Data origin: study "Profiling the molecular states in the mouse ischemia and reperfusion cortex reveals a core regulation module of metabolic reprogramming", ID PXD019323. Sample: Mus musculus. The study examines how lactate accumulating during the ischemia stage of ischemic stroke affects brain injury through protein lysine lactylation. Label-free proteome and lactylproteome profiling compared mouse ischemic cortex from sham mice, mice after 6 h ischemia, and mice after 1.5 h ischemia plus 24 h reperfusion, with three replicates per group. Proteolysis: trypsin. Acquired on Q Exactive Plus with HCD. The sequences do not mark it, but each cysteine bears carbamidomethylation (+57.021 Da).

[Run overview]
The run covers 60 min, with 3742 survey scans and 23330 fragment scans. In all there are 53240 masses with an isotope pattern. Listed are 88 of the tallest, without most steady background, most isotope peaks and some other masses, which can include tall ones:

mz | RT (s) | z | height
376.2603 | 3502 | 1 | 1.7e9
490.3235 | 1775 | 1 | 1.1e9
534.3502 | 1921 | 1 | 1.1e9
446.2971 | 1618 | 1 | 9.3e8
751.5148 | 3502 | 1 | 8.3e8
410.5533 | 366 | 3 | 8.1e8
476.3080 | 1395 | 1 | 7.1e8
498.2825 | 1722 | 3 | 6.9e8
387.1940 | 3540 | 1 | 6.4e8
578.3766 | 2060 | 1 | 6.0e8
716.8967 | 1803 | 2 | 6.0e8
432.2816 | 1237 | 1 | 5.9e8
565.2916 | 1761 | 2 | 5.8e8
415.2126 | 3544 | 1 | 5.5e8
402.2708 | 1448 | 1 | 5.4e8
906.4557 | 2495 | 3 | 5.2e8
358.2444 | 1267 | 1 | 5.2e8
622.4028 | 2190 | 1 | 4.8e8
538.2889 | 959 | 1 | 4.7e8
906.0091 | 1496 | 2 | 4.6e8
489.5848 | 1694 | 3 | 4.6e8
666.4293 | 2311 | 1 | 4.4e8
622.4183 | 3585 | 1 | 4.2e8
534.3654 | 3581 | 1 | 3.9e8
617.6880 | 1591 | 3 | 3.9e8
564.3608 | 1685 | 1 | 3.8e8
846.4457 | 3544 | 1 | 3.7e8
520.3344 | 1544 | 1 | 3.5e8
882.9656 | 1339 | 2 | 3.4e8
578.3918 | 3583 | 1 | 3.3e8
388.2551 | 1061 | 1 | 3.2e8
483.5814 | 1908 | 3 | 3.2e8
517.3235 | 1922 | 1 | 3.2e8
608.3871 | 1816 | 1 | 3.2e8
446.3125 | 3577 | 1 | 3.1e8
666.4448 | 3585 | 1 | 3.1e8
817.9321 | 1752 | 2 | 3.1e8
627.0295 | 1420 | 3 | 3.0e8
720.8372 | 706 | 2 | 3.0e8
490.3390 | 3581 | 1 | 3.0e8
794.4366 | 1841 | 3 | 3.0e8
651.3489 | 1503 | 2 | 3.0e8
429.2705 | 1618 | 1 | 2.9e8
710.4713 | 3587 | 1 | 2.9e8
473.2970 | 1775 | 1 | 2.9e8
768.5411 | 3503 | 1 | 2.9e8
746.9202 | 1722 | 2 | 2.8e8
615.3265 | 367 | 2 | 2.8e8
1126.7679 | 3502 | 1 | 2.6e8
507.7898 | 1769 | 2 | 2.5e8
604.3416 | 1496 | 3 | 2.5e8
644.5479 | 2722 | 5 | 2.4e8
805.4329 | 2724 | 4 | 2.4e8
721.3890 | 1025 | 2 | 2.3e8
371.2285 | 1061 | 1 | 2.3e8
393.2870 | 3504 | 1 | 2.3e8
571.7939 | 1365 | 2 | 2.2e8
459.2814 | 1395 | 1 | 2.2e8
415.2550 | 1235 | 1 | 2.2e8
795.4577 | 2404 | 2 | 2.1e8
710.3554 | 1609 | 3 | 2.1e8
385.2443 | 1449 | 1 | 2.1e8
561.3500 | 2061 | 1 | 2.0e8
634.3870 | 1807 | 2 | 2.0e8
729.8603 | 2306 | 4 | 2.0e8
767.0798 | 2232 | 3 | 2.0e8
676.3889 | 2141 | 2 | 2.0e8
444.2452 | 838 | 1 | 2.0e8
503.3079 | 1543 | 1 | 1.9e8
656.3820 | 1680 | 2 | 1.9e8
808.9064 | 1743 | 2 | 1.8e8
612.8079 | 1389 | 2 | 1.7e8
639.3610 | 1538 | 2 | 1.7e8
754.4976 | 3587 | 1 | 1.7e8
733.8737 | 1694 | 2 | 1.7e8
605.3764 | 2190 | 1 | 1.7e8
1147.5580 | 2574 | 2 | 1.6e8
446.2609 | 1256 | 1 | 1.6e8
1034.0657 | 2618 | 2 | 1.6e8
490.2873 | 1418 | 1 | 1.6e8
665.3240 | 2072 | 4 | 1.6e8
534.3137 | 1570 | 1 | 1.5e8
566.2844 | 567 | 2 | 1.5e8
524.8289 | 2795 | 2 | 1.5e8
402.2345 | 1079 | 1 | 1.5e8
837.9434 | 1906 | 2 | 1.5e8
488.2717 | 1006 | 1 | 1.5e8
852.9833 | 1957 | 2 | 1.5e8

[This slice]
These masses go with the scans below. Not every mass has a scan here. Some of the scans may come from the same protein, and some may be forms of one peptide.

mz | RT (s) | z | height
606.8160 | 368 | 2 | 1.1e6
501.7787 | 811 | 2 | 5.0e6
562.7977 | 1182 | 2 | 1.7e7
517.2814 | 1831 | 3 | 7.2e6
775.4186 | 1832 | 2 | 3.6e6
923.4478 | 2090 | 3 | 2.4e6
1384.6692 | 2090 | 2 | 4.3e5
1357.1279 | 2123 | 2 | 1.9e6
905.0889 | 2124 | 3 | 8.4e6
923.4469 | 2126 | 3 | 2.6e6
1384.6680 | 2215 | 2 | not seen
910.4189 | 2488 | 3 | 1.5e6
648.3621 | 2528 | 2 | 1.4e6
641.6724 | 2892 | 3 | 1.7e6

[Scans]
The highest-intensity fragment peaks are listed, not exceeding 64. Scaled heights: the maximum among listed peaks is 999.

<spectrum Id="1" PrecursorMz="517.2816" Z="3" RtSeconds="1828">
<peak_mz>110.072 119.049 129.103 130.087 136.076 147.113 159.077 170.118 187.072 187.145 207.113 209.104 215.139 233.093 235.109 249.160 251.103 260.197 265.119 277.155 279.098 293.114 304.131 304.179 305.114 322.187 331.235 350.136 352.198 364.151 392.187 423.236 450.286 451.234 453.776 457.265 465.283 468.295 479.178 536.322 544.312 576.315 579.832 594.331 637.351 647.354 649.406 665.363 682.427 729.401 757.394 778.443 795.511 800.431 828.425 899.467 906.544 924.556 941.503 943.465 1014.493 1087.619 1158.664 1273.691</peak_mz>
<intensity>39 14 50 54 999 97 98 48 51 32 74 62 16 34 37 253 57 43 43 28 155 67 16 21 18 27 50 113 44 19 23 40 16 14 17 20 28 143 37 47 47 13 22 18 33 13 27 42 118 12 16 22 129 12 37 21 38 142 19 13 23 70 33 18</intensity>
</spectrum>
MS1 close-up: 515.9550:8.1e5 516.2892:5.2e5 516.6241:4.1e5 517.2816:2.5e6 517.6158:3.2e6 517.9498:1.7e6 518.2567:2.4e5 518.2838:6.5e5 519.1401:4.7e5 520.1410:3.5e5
Marked peaks: [(147.113, "y1+"), (260.197, "y2+"), (331.235, "y3+"), (468.295, "y4+"), (682.427, "y5+"), (795.511, "y6+"), (924.556, "y7+"), (1087.619, "y8+"), (544.312, "y8++"), (1158.664, "y9+"), (579.832, "y9++"), (1273.691, "y10+"), (637.351, "y10++"), (277.155, "b2+"), (392.187, "b3+"), (129.103, "y1-H2O+"), (130.087, "y1-NH3+"), (450.286, "y4-H2O+"), (906.544, "y7-H2O+"), (453.776, "y7-H2O++"), (249.160, "a2+"), (159.077, "DA-CO internal"), (187.072, "DA internal"), (207.113, "AY-CO internal"), (209.104, "HA internal"), (235.109, "AY internal"), (251.103, "YD-CO internal"), (265.119, "YE-CO internal"), (279.098, "YD internal"), (293.114, "YE internal"), (322.187, "HAL internal"), (350.136, "YDA internal"), (352.198, "K(+86.04)H internal"), (364.151, "AYE internal"), (423.236, "K(+86.04)HA internal"), (457.265, "ELK(+86.04) internal"), (465.283, "LK(+86.04)H internal"), (479.178, "DAYE internal"), (536.322, "LK(+86.04)HA internal"), (594.331, "ELK(+86.04)H internal"), (110.072, "H immonium"), (136.076, "Y immonium")]
Putative IDs:
* LYDAYELK(+86.04)HALK (probable, 90%)

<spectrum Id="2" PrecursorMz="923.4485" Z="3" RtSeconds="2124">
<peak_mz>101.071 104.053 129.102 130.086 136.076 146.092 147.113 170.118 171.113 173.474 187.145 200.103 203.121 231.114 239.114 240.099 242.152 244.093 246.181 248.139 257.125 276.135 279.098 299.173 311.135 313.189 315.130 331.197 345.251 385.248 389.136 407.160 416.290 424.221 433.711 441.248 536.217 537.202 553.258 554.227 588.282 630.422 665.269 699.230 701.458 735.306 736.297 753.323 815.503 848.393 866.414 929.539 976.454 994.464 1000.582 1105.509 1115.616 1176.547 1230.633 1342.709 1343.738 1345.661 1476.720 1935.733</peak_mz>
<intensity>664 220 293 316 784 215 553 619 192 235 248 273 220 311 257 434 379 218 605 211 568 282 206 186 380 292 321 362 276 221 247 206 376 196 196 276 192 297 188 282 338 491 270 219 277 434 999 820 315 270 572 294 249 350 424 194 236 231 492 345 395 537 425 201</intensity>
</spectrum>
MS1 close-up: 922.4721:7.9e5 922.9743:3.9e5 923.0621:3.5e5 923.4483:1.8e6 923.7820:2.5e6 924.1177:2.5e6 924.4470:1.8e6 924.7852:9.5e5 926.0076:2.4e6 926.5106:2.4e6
Marked peaks: [(147.113, "y1+"), (246.181, "y2+"), (345.251, "y3+"), (416.290, "y4+"), (630.422, "y5+"), (701.458, "y6+"), (815.503, "y7+"), (929.539, "y8+"), (1000.582, "y9+"), (1115.616, "y10+"), (1230.633, "y11+"), (1345.661, "y12+"), (1476.720, "y13+"), (276.135, "b2+"), (554.227, "b4+"), (753.323, "b6+"), (866.414, "b7+"), (994.464, "b8+"), (129.102, "y1-H2O+"), (130.086, "y1-NH3+"), (536.217, "b4-H2O+"), (537.202, "b4-NH3+"), (665.269, "b5-NH3+"), (735.306, "b6-H2O+"), (736.297, "b6-NH3+"), (848.393, "b7-H2O+"), (976.454, "b8-H2O+"), (1105.509, "b9-NH3+"), (1176.547, "b10-NH3+"), (101.071, "a1+"), (248.139, "a2+"), (171.113, "AV internal"), (200.103, "QA internal"), (242.152, "LQ internal"), (244.093, "DQ internal"), (257.125, "QQ internal"), (279.098, "YD internal"), (299.173, "QAV internal"), (313.189, "QAL internal"), (315.130, "DQA internal"), (385.248, "K(+86.04)AV internal"), (407.160, "YDQ internal"), (441.248, "QALQ internal"), (104.053, "M immonium"), (136.076, "Y immonium")]
Putative IDs:
* QFYDQALQQAVMDDDANNAK(+86.04)AVVK (probable, 90%)

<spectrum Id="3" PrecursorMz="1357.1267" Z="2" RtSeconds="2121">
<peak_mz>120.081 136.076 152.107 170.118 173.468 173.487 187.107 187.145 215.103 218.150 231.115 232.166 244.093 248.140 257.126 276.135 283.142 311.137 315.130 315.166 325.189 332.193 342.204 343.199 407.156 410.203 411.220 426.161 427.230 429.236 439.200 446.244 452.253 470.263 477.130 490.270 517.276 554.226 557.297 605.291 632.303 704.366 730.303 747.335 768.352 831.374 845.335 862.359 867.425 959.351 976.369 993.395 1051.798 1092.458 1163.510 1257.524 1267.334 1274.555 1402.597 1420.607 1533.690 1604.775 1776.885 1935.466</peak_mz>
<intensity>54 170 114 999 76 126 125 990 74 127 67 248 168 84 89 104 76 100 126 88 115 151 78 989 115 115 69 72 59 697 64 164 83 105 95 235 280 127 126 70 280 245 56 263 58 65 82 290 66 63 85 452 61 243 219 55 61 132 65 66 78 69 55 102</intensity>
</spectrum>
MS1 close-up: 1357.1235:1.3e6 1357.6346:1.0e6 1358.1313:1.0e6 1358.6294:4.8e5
Marked peaks: [(218.150, "y2+"), (332.193, "y3+"), (446.244, "y4+"), (517.276, "y5+"), (632.303, "y6+"), (747.335, "y7+"), (862.359, "y8+"), (993.395, "y9+"), (1092.458, "y10+"), (1163.510, "y11+"), (215.103, "b2+"), (429.236, "b3+"), (557.297, "b4+"), (704.366, "b5+"), (867.425, "b6+"), (315.166, "y3-NH3+"), (730.303, "y7-NH3+"), (845.335, "y8-NH3+"), (976.369, "y9-NH3+"), (1274.555, "y12-NH3+"), (1402.597, "y13-NH3+"), (411.220, "b3-H2O+"), (1604.775, "b13-NH3+"), (187.107, "a2+"), (231.115, "VM internal"), (244.093, "DQ internal"), (248.140, "QF-CO internal"), (257.126, "QQ internal"), (276.135, "QF internal"), (315.130, "DQA internal"), (343.199, "K(+86.04)Q internal"), (407.156, "YDQ internal"), (427.230, "QQAV internal"), (439.200, "QFY internal"), (477.130, "MDDD internal"), (490.270, "K(+86.04)QF internal"), (554.226, "QFYD internal"), (120.081, "F immonium"), (136.076, "Y immonium")]
Putative IDs:
* DVK(+86.04)QFYDQALQQAVMDDDANNAK (probable, 90%)

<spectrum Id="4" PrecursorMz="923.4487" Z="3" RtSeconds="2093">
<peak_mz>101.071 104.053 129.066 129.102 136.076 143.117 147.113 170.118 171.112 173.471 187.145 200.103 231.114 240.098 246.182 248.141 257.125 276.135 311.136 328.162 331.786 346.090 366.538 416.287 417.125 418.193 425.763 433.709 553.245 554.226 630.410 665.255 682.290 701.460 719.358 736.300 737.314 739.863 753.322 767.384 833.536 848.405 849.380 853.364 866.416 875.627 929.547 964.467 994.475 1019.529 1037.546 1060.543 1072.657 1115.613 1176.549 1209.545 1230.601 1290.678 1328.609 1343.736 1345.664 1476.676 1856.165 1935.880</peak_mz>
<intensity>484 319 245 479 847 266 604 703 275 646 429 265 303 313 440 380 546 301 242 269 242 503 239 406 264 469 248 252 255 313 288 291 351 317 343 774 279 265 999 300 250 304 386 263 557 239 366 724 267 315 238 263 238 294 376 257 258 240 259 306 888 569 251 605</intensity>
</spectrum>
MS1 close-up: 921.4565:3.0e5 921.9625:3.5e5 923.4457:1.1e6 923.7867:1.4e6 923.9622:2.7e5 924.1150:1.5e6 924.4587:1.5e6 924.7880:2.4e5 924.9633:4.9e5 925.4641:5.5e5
Same precursor as scan 2. Recurring here: that scan's y1+, y2+, y4+, y5+, y6+, y8+, y10+ and y12+.
Marked peaks: [(147.113, "y1+"), (246.182, "y2+"), (416.287, "y4+"), (630.410, "y5+"), (701.460, "y6+"), (929.547, "y8+"), (1115.613, "y10+"), (1345.664, "y12+"), (1476.676, "y13+"), (276.135, "b2+"), (554.226, "b4+"), (682.290, "b5+"), (753.322, "b6+"), (866.416, "b7+"), (994.475, "b8+"), (129.102, "y1-H2O+"), (1328.609, "y12-NH3+"), (665.255, "b5-NH3+"), (736.300, "b6-NH3+"), (848.405, "b7-H2O+"), (849.380, "b7-NH3+"), (1176.549, "b10-NH3+"), (101.071, "a1+"), (248.141, "a2+"), (143.117, "AV-CO internal"), (171.112, "AV internal"), (200.103, "QA internal"), (257.125, "QQ internal"), (328.162, "QQA internal"), (346.090, "DDD internal"), (417.125, "DDDA internal"), (104.053, "M immonium"), (136.076, "Y immonium")]
Putative IDs:
* QFYDQALQQAVMDDDANNAK(+86.04)AVVK (probable, 90%)

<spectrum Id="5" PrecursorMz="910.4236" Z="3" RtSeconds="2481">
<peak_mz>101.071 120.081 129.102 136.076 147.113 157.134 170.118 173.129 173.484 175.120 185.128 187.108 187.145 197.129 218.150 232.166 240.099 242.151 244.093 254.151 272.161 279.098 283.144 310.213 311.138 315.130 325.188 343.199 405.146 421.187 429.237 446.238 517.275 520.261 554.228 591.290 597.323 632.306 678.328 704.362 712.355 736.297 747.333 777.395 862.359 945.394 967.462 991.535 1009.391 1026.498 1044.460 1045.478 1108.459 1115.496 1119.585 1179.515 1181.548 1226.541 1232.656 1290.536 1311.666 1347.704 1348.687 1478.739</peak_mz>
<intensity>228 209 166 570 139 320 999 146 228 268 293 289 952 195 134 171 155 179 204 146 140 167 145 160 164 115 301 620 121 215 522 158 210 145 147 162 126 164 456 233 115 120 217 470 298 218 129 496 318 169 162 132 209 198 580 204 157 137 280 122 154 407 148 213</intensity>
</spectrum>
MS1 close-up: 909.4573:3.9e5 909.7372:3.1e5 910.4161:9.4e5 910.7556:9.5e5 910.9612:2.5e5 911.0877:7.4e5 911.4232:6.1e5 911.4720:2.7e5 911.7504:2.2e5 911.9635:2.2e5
Compared with scan 3, this peptide measures about 16.01 Da heavier. The peaks in common include scan 3's b3+, b5+, y2+, y4+, y5+, y6+, y7+ and y8+. Shifted by that mass: scan 3's y9+ to 1009.391, y10+ to 1108.459, y11+ to 1179.515.
Marked peaks: [(147.113, "y1+"), (218.150, "y2+"), (446.238, "y4+"), (517.275, "y5+"), (632.306, "y6+"), (747.333, "y7+"), (862.359, "y8+"), (1009.391, "y9+"), (1108.459, "y10+"), (1179.515, "y11+"), (429.237, "b3+"), (704.362, "b5+"), (1181.548, "b9+"), (129.102, "y1-H2O+"), (945.394, "y9-CH4SO+"), (1044.460, "y10-CH4SO+"), (1115.496, "y11-CH4SO+"), (1290.536, "y12-NH3+"), (187.108, "a2+"), (315.130, "DQA internal"), (554.228, "QFYD internal"), (101.071, "Q immonium"), (120.081, "F immonium"), (136.076, "Y immonium")]
Putative IDs:
* DVK(+86.04)QFYDQALQQAVM(+15.99)DDDANNAK (probable, 90%)

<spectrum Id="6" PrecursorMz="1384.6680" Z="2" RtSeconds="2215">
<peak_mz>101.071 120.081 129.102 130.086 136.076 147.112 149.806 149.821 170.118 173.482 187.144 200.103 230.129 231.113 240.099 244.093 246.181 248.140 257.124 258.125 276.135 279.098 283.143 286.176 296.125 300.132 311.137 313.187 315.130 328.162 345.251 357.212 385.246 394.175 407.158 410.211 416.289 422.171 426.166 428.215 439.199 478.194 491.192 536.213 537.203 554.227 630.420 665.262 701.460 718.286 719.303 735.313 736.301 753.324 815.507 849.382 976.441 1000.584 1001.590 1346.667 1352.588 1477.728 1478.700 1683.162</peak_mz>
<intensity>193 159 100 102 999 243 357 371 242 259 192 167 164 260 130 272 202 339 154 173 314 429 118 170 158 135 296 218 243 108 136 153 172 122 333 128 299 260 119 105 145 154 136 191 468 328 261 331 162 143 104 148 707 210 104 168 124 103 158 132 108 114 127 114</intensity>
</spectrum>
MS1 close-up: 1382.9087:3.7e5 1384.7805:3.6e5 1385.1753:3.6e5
The same neutral mass as scan 2, in a different charge state, but 2 min later. Recurring here: that scan's y1+, y2+, y3+, y4+, y5+, y6+, y7+ and y9+.
Marked peaks: [(147.112, "y1+"), (246.181, "y2+"), (345.251, "y3+"), (416.289, "y4+"), (630.420, "y5+"), (701.460, "y6+"), (815.507, "y7+"), (1000.584, "y9+"), (276.135, "b2+"), (439.199, "b3+"), (554.227, "b4+"), (753.324, "b6+"), (129.102, "y1-H2O+"), (130.086, "y1-NH3+"), (258.125, "b2-H2O+"), (422.171, "b3-NH3+"), (536.213, "b4-H2O+"), (537.203, "b4-NH3+"), (665.262, "b5-NH3+"), (735.313, "b6-H2O+"), (736.301, "b6-NH3+"), (849.382, "b7-NH3+"), (101.071, "a1+"), (248.140, "a2+"), (200.103, "QA internal"), (244.093, "DQ internal"), (257.124, "QQ internal"), (279.098, "YD internal"), (286.176, "AK(+86.04) internal"), (300.132, "ANN internal"), (313.187, "QAL internal"), (315.130, "DQA internal"), (328.162, "QQA internal"), (385.246, "K(+86.04)AV internal"), (407.158, "YDQ internal"), (426.166, "FYD internal"), (428.215, "DQAL internal"), (478.194, "YDQA internal"), (120.081, "F immonium"), (136.076, "Y immonium")]
Putative IDs:
* QFYDQALQQAVMDDDANNAK(+86.04)AVVK (probable, 90%)

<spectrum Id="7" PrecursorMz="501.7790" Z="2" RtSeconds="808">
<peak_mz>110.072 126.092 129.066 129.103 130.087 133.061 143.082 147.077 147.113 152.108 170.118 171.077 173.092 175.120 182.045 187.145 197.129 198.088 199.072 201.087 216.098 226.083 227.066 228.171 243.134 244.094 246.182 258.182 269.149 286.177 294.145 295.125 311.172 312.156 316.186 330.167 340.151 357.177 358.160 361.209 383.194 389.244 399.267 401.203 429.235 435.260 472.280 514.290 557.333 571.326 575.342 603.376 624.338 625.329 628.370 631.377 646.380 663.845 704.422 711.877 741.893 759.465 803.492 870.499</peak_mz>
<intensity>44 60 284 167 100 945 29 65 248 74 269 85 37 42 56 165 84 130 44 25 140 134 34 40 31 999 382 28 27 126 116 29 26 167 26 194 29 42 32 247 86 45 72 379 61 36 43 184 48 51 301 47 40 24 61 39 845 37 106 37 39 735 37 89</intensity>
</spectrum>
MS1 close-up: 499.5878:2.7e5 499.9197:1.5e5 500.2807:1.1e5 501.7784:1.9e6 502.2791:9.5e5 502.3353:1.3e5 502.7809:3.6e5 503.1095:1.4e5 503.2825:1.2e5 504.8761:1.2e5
Marked peaks: [(147.113, "y1+"), (246.182, "y2+"), (361.209, "y3+"), (575.342, "y4+"), (646.380, "y5+"), (759.465, "y6+"), (244.094, "b2+"), (357.177, "b3+"), (129.103, "y1-H2O+"), (130.087, "y1-NH3+"), (228.171, "y2-H2O+"), (557.333, "y4-H2O+"), (628.370, "y5-H2O+"), (870.499, "y7-NH3+"), (435.260, "y7-H2O++"), (226.083, "b2-H2O+"), (227.066, "b2-NH3+"), (340.151, "b3-NH3+"), (624.338, "b5-H2O+"), (216.098, "a2+"), (258.182, "AK(+86.04)-CO internal"), (286.177, "AK(+86.04) internal"), (330.167, "K(+86.04)D internal"), (401.203, "AK(+86.04)D internal"), (429.235, "K(+86.04)DV internal"), (514.290, "IAK(+86.04)D internal")]
Putative IDs:
* DQIAK(+86.04)DVK (probable, 90%)

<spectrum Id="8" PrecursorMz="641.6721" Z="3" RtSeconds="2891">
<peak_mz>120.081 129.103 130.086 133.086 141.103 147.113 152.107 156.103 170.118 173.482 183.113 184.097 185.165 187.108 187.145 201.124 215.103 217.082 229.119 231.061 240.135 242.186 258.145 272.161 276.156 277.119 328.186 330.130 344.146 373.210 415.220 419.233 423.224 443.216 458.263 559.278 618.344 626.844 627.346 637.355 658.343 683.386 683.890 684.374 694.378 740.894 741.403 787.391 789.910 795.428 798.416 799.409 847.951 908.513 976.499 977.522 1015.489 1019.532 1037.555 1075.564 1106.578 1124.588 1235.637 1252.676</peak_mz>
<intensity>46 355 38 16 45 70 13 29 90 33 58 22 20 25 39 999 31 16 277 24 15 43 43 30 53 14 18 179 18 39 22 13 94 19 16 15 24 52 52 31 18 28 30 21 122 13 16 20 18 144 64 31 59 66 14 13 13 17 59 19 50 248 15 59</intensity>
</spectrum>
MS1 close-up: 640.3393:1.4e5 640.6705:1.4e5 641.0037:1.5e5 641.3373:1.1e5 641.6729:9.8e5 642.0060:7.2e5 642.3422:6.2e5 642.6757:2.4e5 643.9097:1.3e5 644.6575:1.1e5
Marked peaks: [(147.113, "y1+"), (276.156, "y2+"), (423.224, "y3+"), (637.355, "y4+"), (694.378, "y5+"), (795.428, "y6+"), (908.513, "y7+"), (1037.555, "y8+"), (1124.588, "y9+"), (1252.676, "y10+"), (626.844, "y10++"), (683.386, "y11++"), (740.894, "y12++"), (798.416, "y13++"), (847.951, "y14++"), (229.119, "b2+"), (328.186, "b3+"), (443.216, "b4+"), (799.409, "b7+"), (1015.489, "b9+"), (129.103, "y1-H2O+"), (130.086, "y1-NH3+"), (258.145, "y2-H2O+"), (1019.532, "y8-H2O+"), (1106.578, "y9-H2O+"), (1235.637, "y10-NH3+"), (789.910, "y13-NH3++"), (201.124, "a2+"), (415.220, "a4+"), (187.108, "VD-CO internal"), (215.103, "VD internal"), (217.082, "SE internal"), (231.061, "DD internal"), (242.186, "LK internal"), (272.161, "GK(+86.04) internal"), (277.119, "FE internal"), (330.130, "VDD internal"), (344.146, "DDL internal"), (373.210, "TGK(+86.04) internal"), (419.233, "GK(+86.04)F internal"), (458.263, "LKSE internal"), (120.081, "F immonium"), (627.346, "y10++ 13C"), (683.890, "y11++ 13C")]
Putative IDs:
* DLVDDLKSELTGK(+86.04)FEK (probable, 90%)

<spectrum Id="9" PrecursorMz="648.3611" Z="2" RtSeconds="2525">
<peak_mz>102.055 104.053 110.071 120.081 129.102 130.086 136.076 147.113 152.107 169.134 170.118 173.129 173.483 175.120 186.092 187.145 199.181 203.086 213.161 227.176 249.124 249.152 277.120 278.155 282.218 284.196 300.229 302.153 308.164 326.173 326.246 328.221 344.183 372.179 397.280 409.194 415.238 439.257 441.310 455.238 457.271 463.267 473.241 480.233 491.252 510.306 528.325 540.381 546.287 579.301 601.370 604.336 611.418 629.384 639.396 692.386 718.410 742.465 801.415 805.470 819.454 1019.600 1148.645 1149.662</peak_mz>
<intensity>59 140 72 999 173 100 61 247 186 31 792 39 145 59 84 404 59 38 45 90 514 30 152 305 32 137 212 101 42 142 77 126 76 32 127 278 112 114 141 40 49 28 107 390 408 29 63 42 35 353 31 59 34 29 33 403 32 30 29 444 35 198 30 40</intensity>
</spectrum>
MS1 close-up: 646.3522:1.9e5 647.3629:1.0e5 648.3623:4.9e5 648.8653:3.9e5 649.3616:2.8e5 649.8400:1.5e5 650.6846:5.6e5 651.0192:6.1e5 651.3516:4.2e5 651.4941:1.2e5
Marked peaks: [(147.113, "y1+"), (278.155, "y2+"), (409.194, "y3+"), (480.233, "y4+"), (579.301, "y5+"), (692.386, "y6+"), (805.470, "y7+"), (1019.600, "y8+"), (510.306, "y8++"), (1148.645, "y9+"), (277.120, "b2+"), (491.252, "b3+"), (604.336, "b4+"), (129.102, "y1-H2O+"), (130.086, "y1-NH3+"), (473.241, "b3-H2O+"), (249.124, "a2+"), (199.181, "LI-CO internal"), (203.086, "AM internal"), (213.161, "IV internal"), (227.176, "LI internal"), (284.196, "IVA internal"), (300.229, "K(+86.04)L-CO internal"), (302.153, "VAM internal"), (326.173, "EK(+86.04)-H2O internal"), (326.246, "LIV internal"), (328.221, "K(+86.04)L internal"), (344.183, "EK(+86.04) internal"), (397.280, "LIVA internal"), (415.238, "IVAM internal"), (441.310, "K(+86.04)LI internal"), (540.381, "K(+86.04)LIV internal"), (102.055, "E immonium"), (104.053, "M immonium"), (120.081, "F immonium")]
Putative IDs:
* FEK(+86.04)LIVAMMK (probable, 90%)

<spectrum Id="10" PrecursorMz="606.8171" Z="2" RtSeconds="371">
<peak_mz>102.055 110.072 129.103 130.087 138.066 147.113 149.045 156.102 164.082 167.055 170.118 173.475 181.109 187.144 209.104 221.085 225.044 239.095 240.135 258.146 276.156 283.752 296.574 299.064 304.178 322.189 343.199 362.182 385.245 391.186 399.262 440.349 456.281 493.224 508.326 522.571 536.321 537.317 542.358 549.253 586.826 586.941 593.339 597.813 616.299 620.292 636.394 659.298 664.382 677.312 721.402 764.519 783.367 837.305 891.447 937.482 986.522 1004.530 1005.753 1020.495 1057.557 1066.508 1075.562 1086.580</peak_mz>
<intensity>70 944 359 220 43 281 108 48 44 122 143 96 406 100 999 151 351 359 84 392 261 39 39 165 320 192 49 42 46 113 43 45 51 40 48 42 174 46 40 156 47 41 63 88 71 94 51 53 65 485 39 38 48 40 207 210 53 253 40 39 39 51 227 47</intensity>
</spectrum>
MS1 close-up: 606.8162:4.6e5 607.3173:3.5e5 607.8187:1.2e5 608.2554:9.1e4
Marked peaks: [(147.113, "y1+"), (276.156, "y2+"), (391.186, "y3+"), (549.253, "y5+"), (620.292, "y6+"), (677.312, "y7+"), (891.447, "y8+"), (1004.530, "y9+"), (1075.562, "y10+"), (209.104, "b2+"), (322.189, "b3+"), (536.321, "b4+"), (593.339, "b5+"), (664.382, "b6+"), (721.402, "b7+"), (937.482, "b9+"), (129.103, "y1-H2O+"), (130.087, "y1-NH3+"), (258.146, "y2-H2O+"), (659.298, "y7-H2O+"), (986.522, "y9-H2O+"), (1057.557, "y10-H2O+"), (304.178, "b3-H2O+"), (181.109, "a2+"), (508.326, "a4+"), (597.813, "precursor-H2O++"), (343.199, "K(+86.04)GA internal"), (385.245, "LK(+86.04)G internal"), (399.262, "ALK(+86.04) internal"), (456.281, "ALK(+86.04)G internal"), (102.055, "E immonium"), (110.072, "H immonium")]
Putative IDs:
* HALK(+86.04)GAGTDEK (probable, 90%)

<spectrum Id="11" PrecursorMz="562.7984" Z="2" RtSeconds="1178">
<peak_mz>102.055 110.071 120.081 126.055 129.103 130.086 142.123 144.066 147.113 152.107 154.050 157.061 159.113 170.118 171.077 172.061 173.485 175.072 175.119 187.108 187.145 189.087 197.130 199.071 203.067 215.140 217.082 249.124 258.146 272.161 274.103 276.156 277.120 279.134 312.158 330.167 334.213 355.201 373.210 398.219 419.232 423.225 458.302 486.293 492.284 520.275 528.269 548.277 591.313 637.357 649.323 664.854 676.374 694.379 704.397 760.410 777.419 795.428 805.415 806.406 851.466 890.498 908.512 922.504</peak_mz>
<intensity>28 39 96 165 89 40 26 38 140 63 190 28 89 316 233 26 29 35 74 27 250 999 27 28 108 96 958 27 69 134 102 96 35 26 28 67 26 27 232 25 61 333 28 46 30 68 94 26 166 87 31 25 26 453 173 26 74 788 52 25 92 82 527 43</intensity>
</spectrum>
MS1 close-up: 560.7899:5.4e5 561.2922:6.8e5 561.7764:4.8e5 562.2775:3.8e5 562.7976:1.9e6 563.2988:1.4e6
Relative to scan 8, the neutral mass is about 798.41 Da lighter. Shared peaks include that scan's y1+, y2+, y3+, y4+, y5+, y6+ and y7+. Moved by the same mass: scan 8's b9+ to 217.082 (b2+ here).
Marked peaks: [(147.113, "y1+"), (276.156, "y2+"), (423.225, "y3+"), (637.357, "y4+"), (694.379, "y5+"), (795.428, "y6+"), (398.219, "y6++"), (908.512, "y7+"), (217.082, "b2+"), (330.167, "b3+"), (129.103, "y1-H2O+"), (130.086, "y1-NH3+"), (258.146, "y2-H2O+"), (676.374, "y5-H2O+"), (777.419, "y6-H2O+"), (890.498, "y7-H2O+"), (199.071, "b2-H2O+"), (312.158, "b3-H2O+"), (189.087, "a2+"), (187.145, "LT-CO internal"), (197.130, "LT-H2O internal"), (215.140, "LT internal"), (249.124, "FE-CO internal"), (272.161, "GK(+86.04) internal"), (277.120, "FE internal"), (355.201, "TGK(+86.04)-H2O internal"), (373.210, "TGK(+86.04) internal"), (419.232, "GK(+86.04)F internal"), (486.293, "LTGK(+86.04) internal"), (520.275, "TGK(+86.04)F internal"), (548.277, "GK(+86.04)FE internal"), (102.055, "E immonium"), (120.081, "F immonium")]
Putative IDs:
* SELTGK(+86.04)FEK (probable, 90%)

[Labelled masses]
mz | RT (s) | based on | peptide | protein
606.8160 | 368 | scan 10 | HALK(+86.04)GAGTDEK | Anxa5
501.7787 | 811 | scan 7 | DQIAK(+86.04)DVK | Cd81
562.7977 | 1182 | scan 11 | SELTGK(+86.04)FEK | Anxa5
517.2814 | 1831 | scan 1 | LYDAYELK(+86.04)HALK | Anxa5
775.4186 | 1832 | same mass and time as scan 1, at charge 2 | LYDAYELK(+86.04)HALK | Anxa5
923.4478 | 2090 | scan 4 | QFYDQALQQAVMDDDANNAK(+86.04)AVVK | Cd81
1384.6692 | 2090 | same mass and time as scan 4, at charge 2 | QFYDQALQQAVMDDDANNAK(+86.04)AVVK | Cd81
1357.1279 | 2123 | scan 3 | DVK(+86.04)QFYDQALQQAVMDDDANNAK | Cd81
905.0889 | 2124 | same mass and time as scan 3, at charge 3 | DVK(+86.04)QFYDQALQQAVMDDDANNAK | Cd81
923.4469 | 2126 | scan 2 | QFYDQALQQAVMDDDANNAK(+86.04)AVVK | Cd81
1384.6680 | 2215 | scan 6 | QFYDQALQQAVMDDDANNAK(+86.04)AVVK | Cd81
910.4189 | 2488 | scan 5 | DVK(+86.04)QFYDQALQQAVM(+15.99)DDDANNAK | Cd81
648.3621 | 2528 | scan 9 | FEK(+86.04)LIVAMMK | Anxa5
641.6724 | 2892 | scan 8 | DLVDDLKSELTGK(+86.04)FEK | Anxa5

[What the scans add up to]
- Scans 1, 8, 9, 10 and 11: 5 peptides of Annexin A5 (Anxa5, P48036). These scans cover residues 62-84 and 88-106 of its 319 residues.
- Scans 2, 3, 4, 5, 6 and 7: 3 peptides of CD81 antigen (Cd81, P35762). These scans cover residues 117-148 of its 236 residues.